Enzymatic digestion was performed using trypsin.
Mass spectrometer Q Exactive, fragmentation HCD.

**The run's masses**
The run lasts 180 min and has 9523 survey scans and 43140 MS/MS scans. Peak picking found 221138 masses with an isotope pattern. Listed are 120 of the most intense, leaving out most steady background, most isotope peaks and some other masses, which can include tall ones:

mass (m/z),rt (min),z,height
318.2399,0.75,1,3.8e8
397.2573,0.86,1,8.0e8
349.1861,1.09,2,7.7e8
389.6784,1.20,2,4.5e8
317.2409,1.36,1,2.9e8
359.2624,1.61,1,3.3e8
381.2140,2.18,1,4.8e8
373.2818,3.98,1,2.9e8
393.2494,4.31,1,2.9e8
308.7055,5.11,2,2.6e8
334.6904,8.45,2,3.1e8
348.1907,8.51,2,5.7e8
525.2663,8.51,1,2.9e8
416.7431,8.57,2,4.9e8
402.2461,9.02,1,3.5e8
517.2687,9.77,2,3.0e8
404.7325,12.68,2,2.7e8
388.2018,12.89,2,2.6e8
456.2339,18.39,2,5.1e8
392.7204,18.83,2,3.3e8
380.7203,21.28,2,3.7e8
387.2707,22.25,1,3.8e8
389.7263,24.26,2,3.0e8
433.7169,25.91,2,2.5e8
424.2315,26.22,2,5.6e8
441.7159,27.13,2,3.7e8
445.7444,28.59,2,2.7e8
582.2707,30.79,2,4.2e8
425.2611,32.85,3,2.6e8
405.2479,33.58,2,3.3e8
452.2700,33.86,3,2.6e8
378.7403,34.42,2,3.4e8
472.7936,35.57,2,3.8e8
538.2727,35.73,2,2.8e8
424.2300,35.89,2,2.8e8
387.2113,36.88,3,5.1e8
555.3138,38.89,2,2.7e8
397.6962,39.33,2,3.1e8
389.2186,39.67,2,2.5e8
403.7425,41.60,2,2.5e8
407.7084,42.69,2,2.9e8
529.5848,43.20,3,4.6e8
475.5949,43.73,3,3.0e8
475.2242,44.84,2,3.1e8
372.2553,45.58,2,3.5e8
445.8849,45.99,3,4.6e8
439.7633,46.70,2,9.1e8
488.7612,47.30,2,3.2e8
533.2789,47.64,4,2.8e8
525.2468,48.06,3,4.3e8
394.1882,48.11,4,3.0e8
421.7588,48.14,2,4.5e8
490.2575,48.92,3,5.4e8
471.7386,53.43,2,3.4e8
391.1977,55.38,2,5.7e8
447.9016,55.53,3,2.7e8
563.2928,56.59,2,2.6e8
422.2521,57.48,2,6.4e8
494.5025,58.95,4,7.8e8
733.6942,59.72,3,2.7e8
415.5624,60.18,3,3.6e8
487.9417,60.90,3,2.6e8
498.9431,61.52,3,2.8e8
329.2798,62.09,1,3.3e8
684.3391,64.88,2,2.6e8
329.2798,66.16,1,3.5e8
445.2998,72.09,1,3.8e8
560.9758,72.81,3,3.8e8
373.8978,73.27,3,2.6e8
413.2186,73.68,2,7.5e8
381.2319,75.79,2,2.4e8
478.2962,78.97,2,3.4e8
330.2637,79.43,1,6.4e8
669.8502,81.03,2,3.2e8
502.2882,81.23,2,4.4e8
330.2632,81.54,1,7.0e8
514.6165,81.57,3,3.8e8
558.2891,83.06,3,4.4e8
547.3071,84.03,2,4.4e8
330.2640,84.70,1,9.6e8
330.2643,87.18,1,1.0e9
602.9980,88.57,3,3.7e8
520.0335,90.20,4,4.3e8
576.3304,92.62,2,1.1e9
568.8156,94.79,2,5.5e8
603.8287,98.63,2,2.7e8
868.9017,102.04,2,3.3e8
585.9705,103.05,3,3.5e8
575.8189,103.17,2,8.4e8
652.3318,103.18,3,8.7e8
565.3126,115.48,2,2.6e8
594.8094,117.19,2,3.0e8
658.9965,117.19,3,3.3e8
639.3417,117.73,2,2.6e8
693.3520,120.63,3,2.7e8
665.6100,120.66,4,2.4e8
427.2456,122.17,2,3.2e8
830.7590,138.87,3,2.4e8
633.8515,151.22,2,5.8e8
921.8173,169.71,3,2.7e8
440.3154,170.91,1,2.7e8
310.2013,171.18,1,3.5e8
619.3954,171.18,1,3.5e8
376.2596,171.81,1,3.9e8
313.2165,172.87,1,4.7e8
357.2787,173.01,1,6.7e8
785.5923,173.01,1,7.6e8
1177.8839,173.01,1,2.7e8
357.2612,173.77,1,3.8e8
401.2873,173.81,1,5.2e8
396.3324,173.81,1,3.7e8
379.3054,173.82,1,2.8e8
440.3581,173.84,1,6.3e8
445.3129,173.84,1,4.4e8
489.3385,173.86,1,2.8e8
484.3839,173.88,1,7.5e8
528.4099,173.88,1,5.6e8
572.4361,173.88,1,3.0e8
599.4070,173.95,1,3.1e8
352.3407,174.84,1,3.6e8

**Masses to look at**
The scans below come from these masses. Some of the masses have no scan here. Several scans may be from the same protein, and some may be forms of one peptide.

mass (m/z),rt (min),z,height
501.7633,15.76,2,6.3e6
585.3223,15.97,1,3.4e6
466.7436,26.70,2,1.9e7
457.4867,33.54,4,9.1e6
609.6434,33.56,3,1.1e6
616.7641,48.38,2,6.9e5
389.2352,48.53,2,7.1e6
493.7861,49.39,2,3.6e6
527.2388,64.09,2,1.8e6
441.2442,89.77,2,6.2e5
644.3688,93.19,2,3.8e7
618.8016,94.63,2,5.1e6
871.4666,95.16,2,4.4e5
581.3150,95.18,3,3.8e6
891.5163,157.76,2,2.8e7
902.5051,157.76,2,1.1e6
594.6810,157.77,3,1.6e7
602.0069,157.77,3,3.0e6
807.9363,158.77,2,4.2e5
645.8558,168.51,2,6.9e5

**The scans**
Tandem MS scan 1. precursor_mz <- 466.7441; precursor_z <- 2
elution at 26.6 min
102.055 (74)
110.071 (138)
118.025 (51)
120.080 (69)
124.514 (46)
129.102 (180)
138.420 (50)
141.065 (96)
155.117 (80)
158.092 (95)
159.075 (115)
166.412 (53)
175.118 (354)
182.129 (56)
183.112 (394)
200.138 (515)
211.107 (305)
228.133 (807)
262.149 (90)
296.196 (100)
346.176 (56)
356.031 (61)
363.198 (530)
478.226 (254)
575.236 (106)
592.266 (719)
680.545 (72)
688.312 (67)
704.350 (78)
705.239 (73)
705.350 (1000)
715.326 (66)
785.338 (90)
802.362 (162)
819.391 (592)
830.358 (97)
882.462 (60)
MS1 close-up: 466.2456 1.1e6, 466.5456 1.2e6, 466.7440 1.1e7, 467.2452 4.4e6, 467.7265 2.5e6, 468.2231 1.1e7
Ranked matches:
- ININDTSR [99%]
Peaks accounted for: 158.092 y1-NH3, 175.118 y1, 200.138 a2, 211.107 b2-NH3, 228.133 b2, 262.149 y2, 363.198 y3, 478.226 y4, 575.236 y5-NH3, 592.266 y5, 705.350 y6, 802.362 y7-NH3, 819.391 y7

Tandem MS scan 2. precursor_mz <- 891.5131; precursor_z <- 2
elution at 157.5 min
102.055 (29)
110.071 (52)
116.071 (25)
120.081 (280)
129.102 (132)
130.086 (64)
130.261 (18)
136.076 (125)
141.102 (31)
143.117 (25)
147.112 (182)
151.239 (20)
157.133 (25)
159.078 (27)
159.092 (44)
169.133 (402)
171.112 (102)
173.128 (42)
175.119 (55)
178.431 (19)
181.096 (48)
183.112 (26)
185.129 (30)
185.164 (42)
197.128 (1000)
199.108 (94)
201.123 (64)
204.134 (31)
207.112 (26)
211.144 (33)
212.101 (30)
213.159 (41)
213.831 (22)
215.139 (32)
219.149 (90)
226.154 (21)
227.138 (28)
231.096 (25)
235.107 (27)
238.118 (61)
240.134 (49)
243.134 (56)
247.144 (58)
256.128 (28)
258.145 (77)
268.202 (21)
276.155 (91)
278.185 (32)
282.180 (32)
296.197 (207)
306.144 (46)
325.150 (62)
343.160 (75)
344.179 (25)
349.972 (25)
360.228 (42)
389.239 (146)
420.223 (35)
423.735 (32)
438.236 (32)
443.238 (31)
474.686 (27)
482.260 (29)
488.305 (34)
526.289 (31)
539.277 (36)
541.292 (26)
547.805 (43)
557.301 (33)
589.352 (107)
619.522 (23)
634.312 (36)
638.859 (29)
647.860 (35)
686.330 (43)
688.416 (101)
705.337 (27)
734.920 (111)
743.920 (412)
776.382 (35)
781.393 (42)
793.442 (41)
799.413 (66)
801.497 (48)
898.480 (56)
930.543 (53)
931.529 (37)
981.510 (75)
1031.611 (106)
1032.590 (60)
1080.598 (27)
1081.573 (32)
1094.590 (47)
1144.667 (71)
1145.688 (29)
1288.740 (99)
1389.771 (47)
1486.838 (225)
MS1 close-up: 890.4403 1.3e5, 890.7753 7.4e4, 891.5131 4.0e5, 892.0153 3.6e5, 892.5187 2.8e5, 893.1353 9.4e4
Ranked matches:
- VPVPTGSLTELVTVLEK [99%]
Peaks accounted for: 102.055 imm. E, 129.102 y1-H2O, 130.086 y1-NH3, 147.112 y1, 159.078 internal-TG, 169.133 a2, 171.112 internal-PT-CO, 173.128 internal-SL-CO, 181.096 internal-PT-H2O, 183.112 internal-SL-H2O, 185.164 internal-LV-CO, 197.128 b2, 199.108 internal-PT, 201.123 internal-SL, 213.159 internal-LV, 215.139 internal-LT, 231.096 internal-TE, 238.118 internal-PTG-H2O, 243.134 internal-EL, 256.128 internal-PTG, 258.145 y2-H2O, 268.202 a3, 276.155 y2, 278.185 b3-H2O, 296.197 b3, 343.160 internal-PTGS, 344.179 internal-LTE, 389.239 y3, 488.305 y4, 539.277 internal-PVPTGS, 589.352 y5, 688.416 y6, 734.920 y14-H2O++, 743.920 y14++, 793.442 y15++, 801.497 y7, 930.543 y8, 981.510 b10, 1031.611 y9, 1094.590 b11, 1144.667 y10, 1288.740 y12, 1389.771 y13, 1486.838 y14

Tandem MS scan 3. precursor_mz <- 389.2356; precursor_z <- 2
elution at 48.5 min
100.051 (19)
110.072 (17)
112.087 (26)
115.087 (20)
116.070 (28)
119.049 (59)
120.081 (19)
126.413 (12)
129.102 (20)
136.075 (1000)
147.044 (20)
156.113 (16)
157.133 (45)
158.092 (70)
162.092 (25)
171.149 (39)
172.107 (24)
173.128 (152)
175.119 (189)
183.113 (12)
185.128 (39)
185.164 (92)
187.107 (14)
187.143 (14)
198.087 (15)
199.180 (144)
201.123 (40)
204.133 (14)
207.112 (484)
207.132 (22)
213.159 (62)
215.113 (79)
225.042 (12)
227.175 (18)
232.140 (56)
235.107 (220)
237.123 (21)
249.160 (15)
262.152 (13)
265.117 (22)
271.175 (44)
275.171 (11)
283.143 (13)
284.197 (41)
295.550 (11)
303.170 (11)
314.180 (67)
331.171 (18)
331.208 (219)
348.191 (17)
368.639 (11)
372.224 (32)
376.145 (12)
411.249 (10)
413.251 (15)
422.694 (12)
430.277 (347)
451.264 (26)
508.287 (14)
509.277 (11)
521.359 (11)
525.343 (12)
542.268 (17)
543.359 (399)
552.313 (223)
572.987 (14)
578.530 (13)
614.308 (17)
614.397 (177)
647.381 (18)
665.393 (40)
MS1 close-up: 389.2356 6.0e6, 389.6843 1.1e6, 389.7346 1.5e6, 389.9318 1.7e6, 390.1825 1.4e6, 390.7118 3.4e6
Ranked matches:
- YAIVVGR [99%]
Peaks accounted for: 112.087 imm. R-NH3, 136.075 imm. Y, 157.133 internal-AI-CO, 158.092 y1-NH3, 175.119 y1, 185.128 internal-AI, 185.164 internal-IV-CO, 207.112 a2, 213.159 internal-IV, 215.113 y2-NH3, 232.140 y2, 235.107 b2, 284.197 internal-AIV, 314.180 y3-NH3, 331.208 y3, 348.191 b3, 413.251 y4-NH3, 430.277 y4, 543.359 y5, 614.397 y6

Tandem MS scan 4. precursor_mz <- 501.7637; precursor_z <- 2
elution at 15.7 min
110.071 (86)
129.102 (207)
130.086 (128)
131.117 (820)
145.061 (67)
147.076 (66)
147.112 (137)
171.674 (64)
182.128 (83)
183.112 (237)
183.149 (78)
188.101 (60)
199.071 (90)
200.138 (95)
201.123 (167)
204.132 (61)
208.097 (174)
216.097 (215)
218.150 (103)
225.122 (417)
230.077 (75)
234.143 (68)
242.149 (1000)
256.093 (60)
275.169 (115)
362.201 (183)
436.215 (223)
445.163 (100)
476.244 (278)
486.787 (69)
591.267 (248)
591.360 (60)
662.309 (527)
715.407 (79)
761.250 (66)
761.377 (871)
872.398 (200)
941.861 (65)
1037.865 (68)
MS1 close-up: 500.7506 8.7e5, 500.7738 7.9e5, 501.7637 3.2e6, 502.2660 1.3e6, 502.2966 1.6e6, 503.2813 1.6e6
Ranked matches:
- LQVADNSGAK [99%]
Peaks accounted for: 129.102 y1-H2O, 130.086 y1-NH3, 145.061 internal-SG, 147.112 y1, 200.138 y2-H2O, 201.123 y2-NH3, 216.097 internal-SGA, 218.150 y2, 225.122 b2-NH3, 230.077 internal-DN, 242.149 b2, 275.169 y3, 362.201 y4, 436.215 y9-H2O++, 476.244 y5, 591.267 y6, 662.309 y7, 761.377 y8, 872.398 y9-NH3

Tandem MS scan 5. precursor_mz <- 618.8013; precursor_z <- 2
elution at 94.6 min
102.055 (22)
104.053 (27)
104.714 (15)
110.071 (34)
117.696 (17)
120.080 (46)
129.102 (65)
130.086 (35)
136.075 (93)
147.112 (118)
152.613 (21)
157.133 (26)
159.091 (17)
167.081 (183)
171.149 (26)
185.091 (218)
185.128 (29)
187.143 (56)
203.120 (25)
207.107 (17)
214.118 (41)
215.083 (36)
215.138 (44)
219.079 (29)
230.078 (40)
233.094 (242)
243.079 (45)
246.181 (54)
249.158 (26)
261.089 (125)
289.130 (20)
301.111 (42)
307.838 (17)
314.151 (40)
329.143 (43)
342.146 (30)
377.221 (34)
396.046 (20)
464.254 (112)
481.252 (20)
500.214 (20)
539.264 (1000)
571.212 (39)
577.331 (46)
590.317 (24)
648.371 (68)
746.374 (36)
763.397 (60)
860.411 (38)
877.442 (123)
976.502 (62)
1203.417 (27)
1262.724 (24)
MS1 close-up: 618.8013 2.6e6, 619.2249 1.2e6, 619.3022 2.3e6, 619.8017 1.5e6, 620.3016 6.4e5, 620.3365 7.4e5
Ranked matches:
- EMVNDALSMVK [99%]
Peaks accounted for: 102.055 a1, 104.053 imm. M, 129.102 y1-H2O, 130.086 y1-NH3, 147.112 y1, 233.094 a2, 243.079 b2-H2O, 246.181 y2, 261.089 b2, 301.111 internal-NDA, 329.143 internal-VND, 342.146 b3-H2O, 377.221 y3, 464.254 y4, 571.212 b5-H2O, 577.331 y5, 648.371 y6, 746.374 y7-NH3, 763.397 y7, 860.411 y8-NH3, 877.442 y8, 976.502 y9

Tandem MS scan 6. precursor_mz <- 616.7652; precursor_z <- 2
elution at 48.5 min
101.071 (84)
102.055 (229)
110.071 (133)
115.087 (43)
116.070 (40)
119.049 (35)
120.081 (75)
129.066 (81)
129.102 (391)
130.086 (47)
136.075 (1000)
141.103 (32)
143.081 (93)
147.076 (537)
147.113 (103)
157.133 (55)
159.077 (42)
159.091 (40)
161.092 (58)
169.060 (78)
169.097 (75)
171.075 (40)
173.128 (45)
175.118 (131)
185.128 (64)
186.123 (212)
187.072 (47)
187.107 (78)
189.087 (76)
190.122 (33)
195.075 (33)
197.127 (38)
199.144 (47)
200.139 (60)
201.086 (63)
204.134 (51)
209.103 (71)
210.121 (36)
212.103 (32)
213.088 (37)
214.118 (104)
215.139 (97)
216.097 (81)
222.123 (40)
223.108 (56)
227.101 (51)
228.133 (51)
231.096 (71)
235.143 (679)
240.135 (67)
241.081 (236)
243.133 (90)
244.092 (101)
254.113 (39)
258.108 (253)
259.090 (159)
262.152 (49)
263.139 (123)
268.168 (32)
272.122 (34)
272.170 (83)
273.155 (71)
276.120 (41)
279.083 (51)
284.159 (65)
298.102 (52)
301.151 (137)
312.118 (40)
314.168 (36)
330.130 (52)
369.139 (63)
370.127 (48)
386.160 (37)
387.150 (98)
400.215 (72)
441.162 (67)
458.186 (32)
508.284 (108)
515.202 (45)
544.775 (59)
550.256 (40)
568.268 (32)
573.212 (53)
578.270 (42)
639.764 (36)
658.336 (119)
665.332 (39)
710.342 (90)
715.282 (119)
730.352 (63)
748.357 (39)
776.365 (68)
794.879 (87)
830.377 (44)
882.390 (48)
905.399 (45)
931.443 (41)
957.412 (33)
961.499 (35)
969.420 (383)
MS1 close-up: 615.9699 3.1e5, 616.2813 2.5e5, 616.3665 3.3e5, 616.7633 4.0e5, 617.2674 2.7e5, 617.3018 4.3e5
Ranked matches:
- AADQEEAIEEGA [80%]
Peaks accounted for: 101.071 imm. Q, 102.055 imm. E, 115.087 a2, 129.066 y2-H2O, 143.081 b2, 147.076 y2, 258.108 b3, 276.120 y3, 369.139 b4-NH3, 386.160 b4, 387.150 y4-H2O, 515.202 b5, 715.282 b7, 957.412 b9

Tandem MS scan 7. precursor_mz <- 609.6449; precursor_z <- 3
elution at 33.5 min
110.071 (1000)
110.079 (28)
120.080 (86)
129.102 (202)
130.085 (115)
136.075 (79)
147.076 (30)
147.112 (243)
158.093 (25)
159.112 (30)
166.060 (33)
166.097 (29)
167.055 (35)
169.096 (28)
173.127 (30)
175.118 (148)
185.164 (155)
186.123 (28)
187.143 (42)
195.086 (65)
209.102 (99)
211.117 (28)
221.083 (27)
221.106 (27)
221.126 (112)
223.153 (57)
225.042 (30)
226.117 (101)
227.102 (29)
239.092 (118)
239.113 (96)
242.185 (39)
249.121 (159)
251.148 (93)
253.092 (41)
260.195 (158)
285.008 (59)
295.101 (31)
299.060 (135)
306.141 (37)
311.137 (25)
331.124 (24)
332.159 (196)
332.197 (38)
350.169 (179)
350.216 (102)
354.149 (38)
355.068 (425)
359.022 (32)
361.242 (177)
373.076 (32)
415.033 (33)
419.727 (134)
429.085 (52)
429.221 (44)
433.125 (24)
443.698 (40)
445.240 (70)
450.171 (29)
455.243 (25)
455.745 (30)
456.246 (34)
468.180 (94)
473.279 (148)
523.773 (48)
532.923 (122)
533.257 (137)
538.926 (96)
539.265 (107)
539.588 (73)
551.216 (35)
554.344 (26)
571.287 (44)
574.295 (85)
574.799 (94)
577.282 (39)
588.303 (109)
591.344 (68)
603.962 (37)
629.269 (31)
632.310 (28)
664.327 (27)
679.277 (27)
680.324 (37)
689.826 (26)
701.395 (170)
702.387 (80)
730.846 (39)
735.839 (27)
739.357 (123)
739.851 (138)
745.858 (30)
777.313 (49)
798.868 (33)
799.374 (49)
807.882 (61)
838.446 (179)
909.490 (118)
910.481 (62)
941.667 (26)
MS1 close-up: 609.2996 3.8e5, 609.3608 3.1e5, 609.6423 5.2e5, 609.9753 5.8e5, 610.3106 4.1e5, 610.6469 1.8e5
Ranked matches: none found

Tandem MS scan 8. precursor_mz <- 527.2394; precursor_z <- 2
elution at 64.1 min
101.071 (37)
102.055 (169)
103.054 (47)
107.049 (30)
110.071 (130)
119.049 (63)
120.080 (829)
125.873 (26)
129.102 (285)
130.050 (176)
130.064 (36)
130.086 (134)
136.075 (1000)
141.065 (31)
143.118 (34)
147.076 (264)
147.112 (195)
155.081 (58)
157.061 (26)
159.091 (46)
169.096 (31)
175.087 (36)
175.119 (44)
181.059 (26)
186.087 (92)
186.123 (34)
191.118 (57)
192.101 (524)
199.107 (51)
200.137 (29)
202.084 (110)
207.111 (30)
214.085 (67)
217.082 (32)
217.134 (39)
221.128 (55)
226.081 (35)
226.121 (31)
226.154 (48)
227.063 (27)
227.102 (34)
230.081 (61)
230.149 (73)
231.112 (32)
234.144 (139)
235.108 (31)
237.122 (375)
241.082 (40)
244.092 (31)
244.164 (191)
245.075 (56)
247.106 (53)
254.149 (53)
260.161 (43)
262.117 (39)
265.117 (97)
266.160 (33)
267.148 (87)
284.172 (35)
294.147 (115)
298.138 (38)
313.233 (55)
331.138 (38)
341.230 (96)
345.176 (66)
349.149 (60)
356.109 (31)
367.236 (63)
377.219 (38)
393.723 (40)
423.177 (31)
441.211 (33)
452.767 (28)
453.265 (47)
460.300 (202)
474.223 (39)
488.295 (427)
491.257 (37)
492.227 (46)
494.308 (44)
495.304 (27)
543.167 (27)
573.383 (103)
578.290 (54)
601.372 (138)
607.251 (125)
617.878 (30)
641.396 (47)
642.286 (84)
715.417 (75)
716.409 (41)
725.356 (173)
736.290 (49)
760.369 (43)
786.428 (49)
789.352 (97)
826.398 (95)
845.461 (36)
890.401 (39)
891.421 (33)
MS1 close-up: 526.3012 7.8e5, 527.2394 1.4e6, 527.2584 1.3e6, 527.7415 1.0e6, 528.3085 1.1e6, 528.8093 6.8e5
Ranked matches:
- YTFSNFM[+15.9949]K [98%]
Peaks accounted for: 120.080 imm. F, 129.102 y1-H2O, 130.086 y1-NH3, 136.075 imm. Y, 147.112 y1, 230.149 y2-CH4SO, 237.122 a2, 247.106 b2-H2O, 265.117 b2, 294.147 y2, 331.138 internal-FSN-H2O, 349.149 internal-FSN, 441.211 y3, 491.257 y4-CH4SO, 578.290 y5-CH4SO, 642.286 y5, 725.356 y6-CH4SO, 789.352 y6, 826.398 y7-CH4SO, 890.401 y7

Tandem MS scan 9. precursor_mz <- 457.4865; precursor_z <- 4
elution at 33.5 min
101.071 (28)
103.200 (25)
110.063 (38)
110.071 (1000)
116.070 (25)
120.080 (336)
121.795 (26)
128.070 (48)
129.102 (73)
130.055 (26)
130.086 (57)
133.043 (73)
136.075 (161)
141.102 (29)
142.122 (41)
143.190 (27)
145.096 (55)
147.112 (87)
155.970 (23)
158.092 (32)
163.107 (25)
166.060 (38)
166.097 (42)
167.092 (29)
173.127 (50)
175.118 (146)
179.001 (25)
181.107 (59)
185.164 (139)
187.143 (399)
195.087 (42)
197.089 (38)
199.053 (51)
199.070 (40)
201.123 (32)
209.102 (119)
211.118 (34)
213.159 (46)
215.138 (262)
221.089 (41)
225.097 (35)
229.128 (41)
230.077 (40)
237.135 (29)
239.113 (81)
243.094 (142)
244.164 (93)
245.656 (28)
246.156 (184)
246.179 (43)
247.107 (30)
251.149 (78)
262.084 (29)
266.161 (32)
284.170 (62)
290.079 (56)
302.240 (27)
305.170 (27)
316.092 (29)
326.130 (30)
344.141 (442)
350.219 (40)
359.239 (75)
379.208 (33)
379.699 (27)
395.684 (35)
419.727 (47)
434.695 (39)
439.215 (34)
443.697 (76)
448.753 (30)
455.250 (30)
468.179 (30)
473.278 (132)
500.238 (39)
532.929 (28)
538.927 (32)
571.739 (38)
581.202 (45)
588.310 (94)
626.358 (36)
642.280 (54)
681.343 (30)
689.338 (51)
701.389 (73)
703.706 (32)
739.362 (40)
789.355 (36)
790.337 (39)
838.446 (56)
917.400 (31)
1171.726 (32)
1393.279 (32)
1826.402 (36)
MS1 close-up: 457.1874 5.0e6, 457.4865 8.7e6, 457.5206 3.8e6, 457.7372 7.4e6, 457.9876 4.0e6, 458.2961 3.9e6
Ranked matches: no reliable match

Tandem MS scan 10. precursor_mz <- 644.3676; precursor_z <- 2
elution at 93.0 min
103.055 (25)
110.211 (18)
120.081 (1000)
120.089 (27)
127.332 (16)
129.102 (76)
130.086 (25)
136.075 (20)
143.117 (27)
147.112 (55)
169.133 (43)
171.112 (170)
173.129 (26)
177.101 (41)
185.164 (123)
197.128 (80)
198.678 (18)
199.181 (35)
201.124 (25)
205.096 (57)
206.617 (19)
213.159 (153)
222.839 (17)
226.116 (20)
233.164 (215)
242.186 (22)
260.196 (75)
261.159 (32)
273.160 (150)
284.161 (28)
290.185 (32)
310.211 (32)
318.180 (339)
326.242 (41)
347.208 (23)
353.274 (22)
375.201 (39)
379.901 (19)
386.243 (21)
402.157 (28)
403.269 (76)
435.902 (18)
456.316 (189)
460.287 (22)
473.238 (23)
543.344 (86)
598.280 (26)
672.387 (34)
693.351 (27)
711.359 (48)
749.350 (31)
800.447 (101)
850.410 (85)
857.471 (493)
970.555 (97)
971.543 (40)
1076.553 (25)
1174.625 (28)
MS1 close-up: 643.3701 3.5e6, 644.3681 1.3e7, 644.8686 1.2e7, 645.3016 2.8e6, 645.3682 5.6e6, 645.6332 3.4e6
Ranked matches: unassigned

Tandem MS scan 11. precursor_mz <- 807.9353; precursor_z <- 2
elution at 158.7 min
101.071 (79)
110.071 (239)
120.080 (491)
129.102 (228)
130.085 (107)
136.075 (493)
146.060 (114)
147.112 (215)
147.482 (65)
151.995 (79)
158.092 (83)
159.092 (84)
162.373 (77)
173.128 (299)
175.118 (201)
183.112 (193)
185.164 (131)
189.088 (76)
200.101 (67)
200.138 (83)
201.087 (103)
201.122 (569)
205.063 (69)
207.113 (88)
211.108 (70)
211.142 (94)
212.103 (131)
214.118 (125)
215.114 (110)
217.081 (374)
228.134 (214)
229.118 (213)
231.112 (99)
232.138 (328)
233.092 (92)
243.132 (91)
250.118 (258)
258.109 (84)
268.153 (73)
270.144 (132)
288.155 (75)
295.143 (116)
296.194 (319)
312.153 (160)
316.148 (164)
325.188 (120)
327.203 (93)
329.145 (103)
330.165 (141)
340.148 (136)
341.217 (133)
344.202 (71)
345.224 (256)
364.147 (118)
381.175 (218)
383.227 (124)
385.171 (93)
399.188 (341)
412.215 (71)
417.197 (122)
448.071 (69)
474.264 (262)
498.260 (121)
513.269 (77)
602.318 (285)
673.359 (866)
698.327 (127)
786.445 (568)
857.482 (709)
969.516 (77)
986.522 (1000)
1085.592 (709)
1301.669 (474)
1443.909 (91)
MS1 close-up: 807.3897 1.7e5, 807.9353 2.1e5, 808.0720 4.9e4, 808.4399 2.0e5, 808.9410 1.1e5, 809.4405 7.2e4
Ranked matches:
- LSISEVEALAQELGR [99%]
Peaks accounted for: 101.071 imm. Q, 158.092 y1-NH3, 173.128 a2, 175.118 y1, 183.112 b2-H2O, 189.088 internal-SE-CO, 200.101 internal-AQ, 201.087 internal-EA, 201.122 b2, 211.108 internal-EV-H2O, 215.114 y2-NH3, 217.081 internal-SE, 229.118 internal-EV, 232.138 y2, 243.132 internal-EL, 258.109 internal-QE, 270.144 internal-SIS-H2O, 288.155 internal-SIS, 296.194 b3-H2O, 312.153 internal-ISE-H2O, 316.148 internal-SEV, 329.145 internal-AQE, 330.165 internal-ISE, 345.224 y3, 383.227 b4-H2O, 417.197 internal-SISE, 474.264 y4, 602.318 y5, 673.359 y6, 786.445 y7, 857.482 y8, 986.522 y9, 1085.592 y10, 1301.669 y12

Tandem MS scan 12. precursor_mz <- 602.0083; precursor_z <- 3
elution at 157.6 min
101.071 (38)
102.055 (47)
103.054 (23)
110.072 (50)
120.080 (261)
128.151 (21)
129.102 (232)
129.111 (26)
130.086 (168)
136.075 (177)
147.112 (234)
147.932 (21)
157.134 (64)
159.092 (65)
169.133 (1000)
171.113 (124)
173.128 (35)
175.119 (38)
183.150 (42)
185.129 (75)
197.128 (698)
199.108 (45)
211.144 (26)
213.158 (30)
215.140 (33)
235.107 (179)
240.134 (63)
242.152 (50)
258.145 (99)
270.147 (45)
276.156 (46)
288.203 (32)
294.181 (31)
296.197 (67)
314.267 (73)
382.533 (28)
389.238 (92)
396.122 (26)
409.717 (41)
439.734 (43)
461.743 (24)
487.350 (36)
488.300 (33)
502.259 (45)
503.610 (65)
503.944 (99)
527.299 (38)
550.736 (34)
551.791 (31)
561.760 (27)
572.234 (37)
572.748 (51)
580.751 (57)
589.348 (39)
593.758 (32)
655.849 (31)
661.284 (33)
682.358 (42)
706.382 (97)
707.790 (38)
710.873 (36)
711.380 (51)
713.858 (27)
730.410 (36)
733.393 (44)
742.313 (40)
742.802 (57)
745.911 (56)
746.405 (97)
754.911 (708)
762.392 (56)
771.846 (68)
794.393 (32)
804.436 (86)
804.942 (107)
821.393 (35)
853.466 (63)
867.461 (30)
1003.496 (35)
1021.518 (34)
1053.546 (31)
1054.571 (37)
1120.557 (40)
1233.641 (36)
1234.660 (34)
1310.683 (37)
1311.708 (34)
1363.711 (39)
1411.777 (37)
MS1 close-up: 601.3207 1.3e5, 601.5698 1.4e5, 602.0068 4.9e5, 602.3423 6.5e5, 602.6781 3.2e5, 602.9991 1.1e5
Against scan 2, the neutral mass is about 21.99 Da heavier. Recurring here: scan 2's b2, b3, y1, y2, y3, y4 and y5. Moved by the same mass, divided by the ion's charge: scan 2's b10 to 1003.496, y13 to 1411.777, y14++ to 754.911, y15++ to 804.436.
Ranked matches:
- VPVPTGSLTELVTVLEK, carrying a sodium ion in place of a proton (+21.982 Da) at an undetermined site [90%]
Peaks accounted for: 102.055 imm. E, 129.102 y1-H2O, 130.086 y1-NH3, 147.112 y1, 169.133 a2, 171.113 internal-PT-CO, 197.128 b2, 199.108 internal-PT, 213.158 internal-LV, 215.140 internal-LT, 258.145 y2-H2O, 276.156 y2, 294.181 internal-PVP, 296.197 b3, 389.238 y3, 488.300 y4, 503.610 y14+++, 503.944 y14+++ M+1, 527.299 y9++, 589.348 y5, 655.849 y12++, 706.382 y13++, 745.911 y14-H2O++, 746.405 y14-NH3++, 754.911 y14++, 804.436 y15++, 804.942 y15++ M+1, 1003.496 b10, 1411.777 y13

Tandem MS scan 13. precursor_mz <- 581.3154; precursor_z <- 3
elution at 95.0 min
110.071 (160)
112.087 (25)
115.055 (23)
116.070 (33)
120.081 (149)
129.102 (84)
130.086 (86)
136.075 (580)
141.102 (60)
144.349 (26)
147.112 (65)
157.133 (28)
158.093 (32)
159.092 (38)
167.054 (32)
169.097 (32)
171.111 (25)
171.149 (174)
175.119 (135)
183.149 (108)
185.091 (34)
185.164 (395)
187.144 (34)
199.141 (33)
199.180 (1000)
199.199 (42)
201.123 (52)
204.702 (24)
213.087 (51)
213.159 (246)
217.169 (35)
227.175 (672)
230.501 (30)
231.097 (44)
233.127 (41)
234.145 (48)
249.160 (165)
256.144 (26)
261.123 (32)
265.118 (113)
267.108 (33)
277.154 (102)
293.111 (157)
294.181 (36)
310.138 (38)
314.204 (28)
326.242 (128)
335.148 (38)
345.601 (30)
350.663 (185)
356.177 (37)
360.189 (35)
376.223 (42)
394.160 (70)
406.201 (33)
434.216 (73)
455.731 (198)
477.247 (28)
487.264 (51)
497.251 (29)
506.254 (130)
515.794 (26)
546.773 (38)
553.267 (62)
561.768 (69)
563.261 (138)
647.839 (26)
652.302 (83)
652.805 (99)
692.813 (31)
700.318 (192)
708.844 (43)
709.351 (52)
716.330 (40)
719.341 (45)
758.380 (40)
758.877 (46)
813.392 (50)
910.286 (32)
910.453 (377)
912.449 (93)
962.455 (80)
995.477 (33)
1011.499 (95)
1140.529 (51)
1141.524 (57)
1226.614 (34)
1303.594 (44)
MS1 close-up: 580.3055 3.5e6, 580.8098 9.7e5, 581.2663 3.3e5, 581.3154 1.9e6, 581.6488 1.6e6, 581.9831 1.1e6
Ranked matches:
- IIVLYETPIHEVC[+57.0215]R [99%]
Peaks accounted for: 110.071 imm. H, 112.087 imm. R-NH3, 136.075 imm. Y, 158.093 y1-NH3, 175.119 y1, 185.164 internal-IV-CO, 199.180 a2, 213.087 internal-ET-H2O, 213.159 internal-IV, 227.175 b2, 231.097 internal-ET, 249.160 internal-LY-CO, 265.118 internal-YE-CO, 267.108 internal-HE, 277.154 internal-LY, 293.111 internal-YE, 326.242 b3, 335.148 y2, 350.663 y5++, 376.223 internal-VLY, 394.160 internal-YET, 434.216 y3, 455.731 y7++, 497.251 y8-H2O++, 506.254 y8++, 561.768 y9-H2O++, 563.261 y4, 652.302 y10++, 652.805 y10++ M+1, 700.318 y5, 708.844 y11++, 709.351 y11++ M+1, 758.380 y12++, 758.877 y12++ M+1, 813.392 y6, 910.453 y7, 1011.499 y8, 1140.529 y9, 1141.524 y9 M+1, 1303.594 y10

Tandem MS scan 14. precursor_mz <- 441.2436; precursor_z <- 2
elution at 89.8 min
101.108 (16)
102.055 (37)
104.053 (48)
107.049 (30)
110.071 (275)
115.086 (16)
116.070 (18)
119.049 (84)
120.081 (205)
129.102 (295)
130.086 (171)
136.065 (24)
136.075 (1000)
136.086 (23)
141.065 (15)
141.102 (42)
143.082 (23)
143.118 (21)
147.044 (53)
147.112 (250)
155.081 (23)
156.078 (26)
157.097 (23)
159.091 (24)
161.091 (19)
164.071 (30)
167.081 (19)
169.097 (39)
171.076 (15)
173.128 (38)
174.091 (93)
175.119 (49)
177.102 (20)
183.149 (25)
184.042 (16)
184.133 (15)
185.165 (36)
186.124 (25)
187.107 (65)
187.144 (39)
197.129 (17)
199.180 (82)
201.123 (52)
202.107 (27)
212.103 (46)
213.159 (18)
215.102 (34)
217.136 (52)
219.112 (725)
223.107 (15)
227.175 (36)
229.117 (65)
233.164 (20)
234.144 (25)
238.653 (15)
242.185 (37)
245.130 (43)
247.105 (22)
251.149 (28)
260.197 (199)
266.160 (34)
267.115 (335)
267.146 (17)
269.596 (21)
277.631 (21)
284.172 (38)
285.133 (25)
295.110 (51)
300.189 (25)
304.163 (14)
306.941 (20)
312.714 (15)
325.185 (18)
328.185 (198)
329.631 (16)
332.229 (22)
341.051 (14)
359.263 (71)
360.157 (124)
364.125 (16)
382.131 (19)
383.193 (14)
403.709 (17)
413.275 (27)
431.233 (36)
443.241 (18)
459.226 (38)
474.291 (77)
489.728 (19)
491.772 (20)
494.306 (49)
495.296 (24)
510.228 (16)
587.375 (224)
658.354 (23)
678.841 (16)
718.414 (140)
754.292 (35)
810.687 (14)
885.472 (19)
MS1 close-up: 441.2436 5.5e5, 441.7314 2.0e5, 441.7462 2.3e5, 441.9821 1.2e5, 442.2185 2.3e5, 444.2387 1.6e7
Ranked matches:
- YMLDVLK [95%]
Peaks accounted for: 101.108 imm. K, 104.053 imm. M, 129.102 y1-H2O, 130.086 y1-NH3, 136.075 imm. Y, 147.112 y1, 242.185 y2-H2O, 260.197 y2, 267.115 a2, 295.110 b2, 328.185 internal-LDV, 359.263 y3, 360.157 internal-MLD, 459.226 internal-MLDV, 474.291 y4, 587.375 y5, 718.414 y6

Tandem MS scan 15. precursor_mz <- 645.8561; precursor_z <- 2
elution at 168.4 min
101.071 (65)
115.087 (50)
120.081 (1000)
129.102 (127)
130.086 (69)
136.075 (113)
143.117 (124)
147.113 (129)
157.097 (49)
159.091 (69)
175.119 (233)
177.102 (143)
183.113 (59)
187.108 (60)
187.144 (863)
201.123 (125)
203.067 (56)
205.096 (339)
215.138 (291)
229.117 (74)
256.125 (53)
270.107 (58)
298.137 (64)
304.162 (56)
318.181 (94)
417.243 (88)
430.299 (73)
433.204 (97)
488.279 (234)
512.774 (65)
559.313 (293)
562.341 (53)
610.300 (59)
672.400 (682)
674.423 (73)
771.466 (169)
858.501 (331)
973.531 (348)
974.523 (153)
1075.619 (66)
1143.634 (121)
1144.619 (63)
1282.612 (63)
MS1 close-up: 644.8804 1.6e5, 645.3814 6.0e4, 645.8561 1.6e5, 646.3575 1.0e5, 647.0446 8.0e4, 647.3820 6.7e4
Ranked matches:
- FGLDSVLAALER [99%]
Peaks accounted for: 120.081 imm. F, 175.119 y1, 177.102 a2, 187.108 internal-SV, 201.123 internal-LD-CO, 203.067 internal-DS, 205.096 b2, 229.117 internal-LD, 304.162 y2, 318.181 b3, 417.243 y3, 433.204 b4, 488.279 y4, 559.313 y5, 672.400 y6, 771.466 y7, 858.501 y8, 973.531 y9, 1143.634 y11

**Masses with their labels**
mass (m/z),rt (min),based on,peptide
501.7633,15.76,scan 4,LQVADNSGAK
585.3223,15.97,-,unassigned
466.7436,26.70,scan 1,ININDTSR
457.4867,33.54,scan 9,unassigned
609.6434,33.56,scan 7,unassigned
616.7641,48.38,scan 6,AADQEEAIEEGA (uncertain)
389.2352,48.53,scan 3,YAIVVGR
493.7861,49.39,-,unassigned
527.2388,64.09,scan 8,YTFSNFM[+15.9949]K
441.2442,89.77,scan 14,YMLDVLK
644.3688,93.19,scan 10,unassigned
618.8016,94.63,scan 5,EMVNDALSMVK
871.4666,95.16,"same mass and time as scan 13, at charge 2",IIVLYETPIHEVC[+57.0215]R
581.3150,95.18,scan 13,IIVLYETPIHEVC[+57.0215]R
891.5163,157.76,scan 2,VPVPTGSLTELVTVLEK
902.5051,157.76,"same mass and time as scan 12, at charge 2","VPVPTGSLTELVTVLEK, carrying a sodium ion in place of a proton (+21.982 Da) at an undetermined site"
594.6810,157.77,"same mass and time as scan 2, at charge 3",VPVPTGSLTELVTVLEK
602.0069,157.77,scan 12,VPVPTGSLTELVTVLEK with a sodium ion in place of a proton (+21.982 Da) (unlocalised)
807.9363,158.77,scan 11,LSISEVEALAQELGR
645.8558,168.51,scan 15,FGLDSVLAALER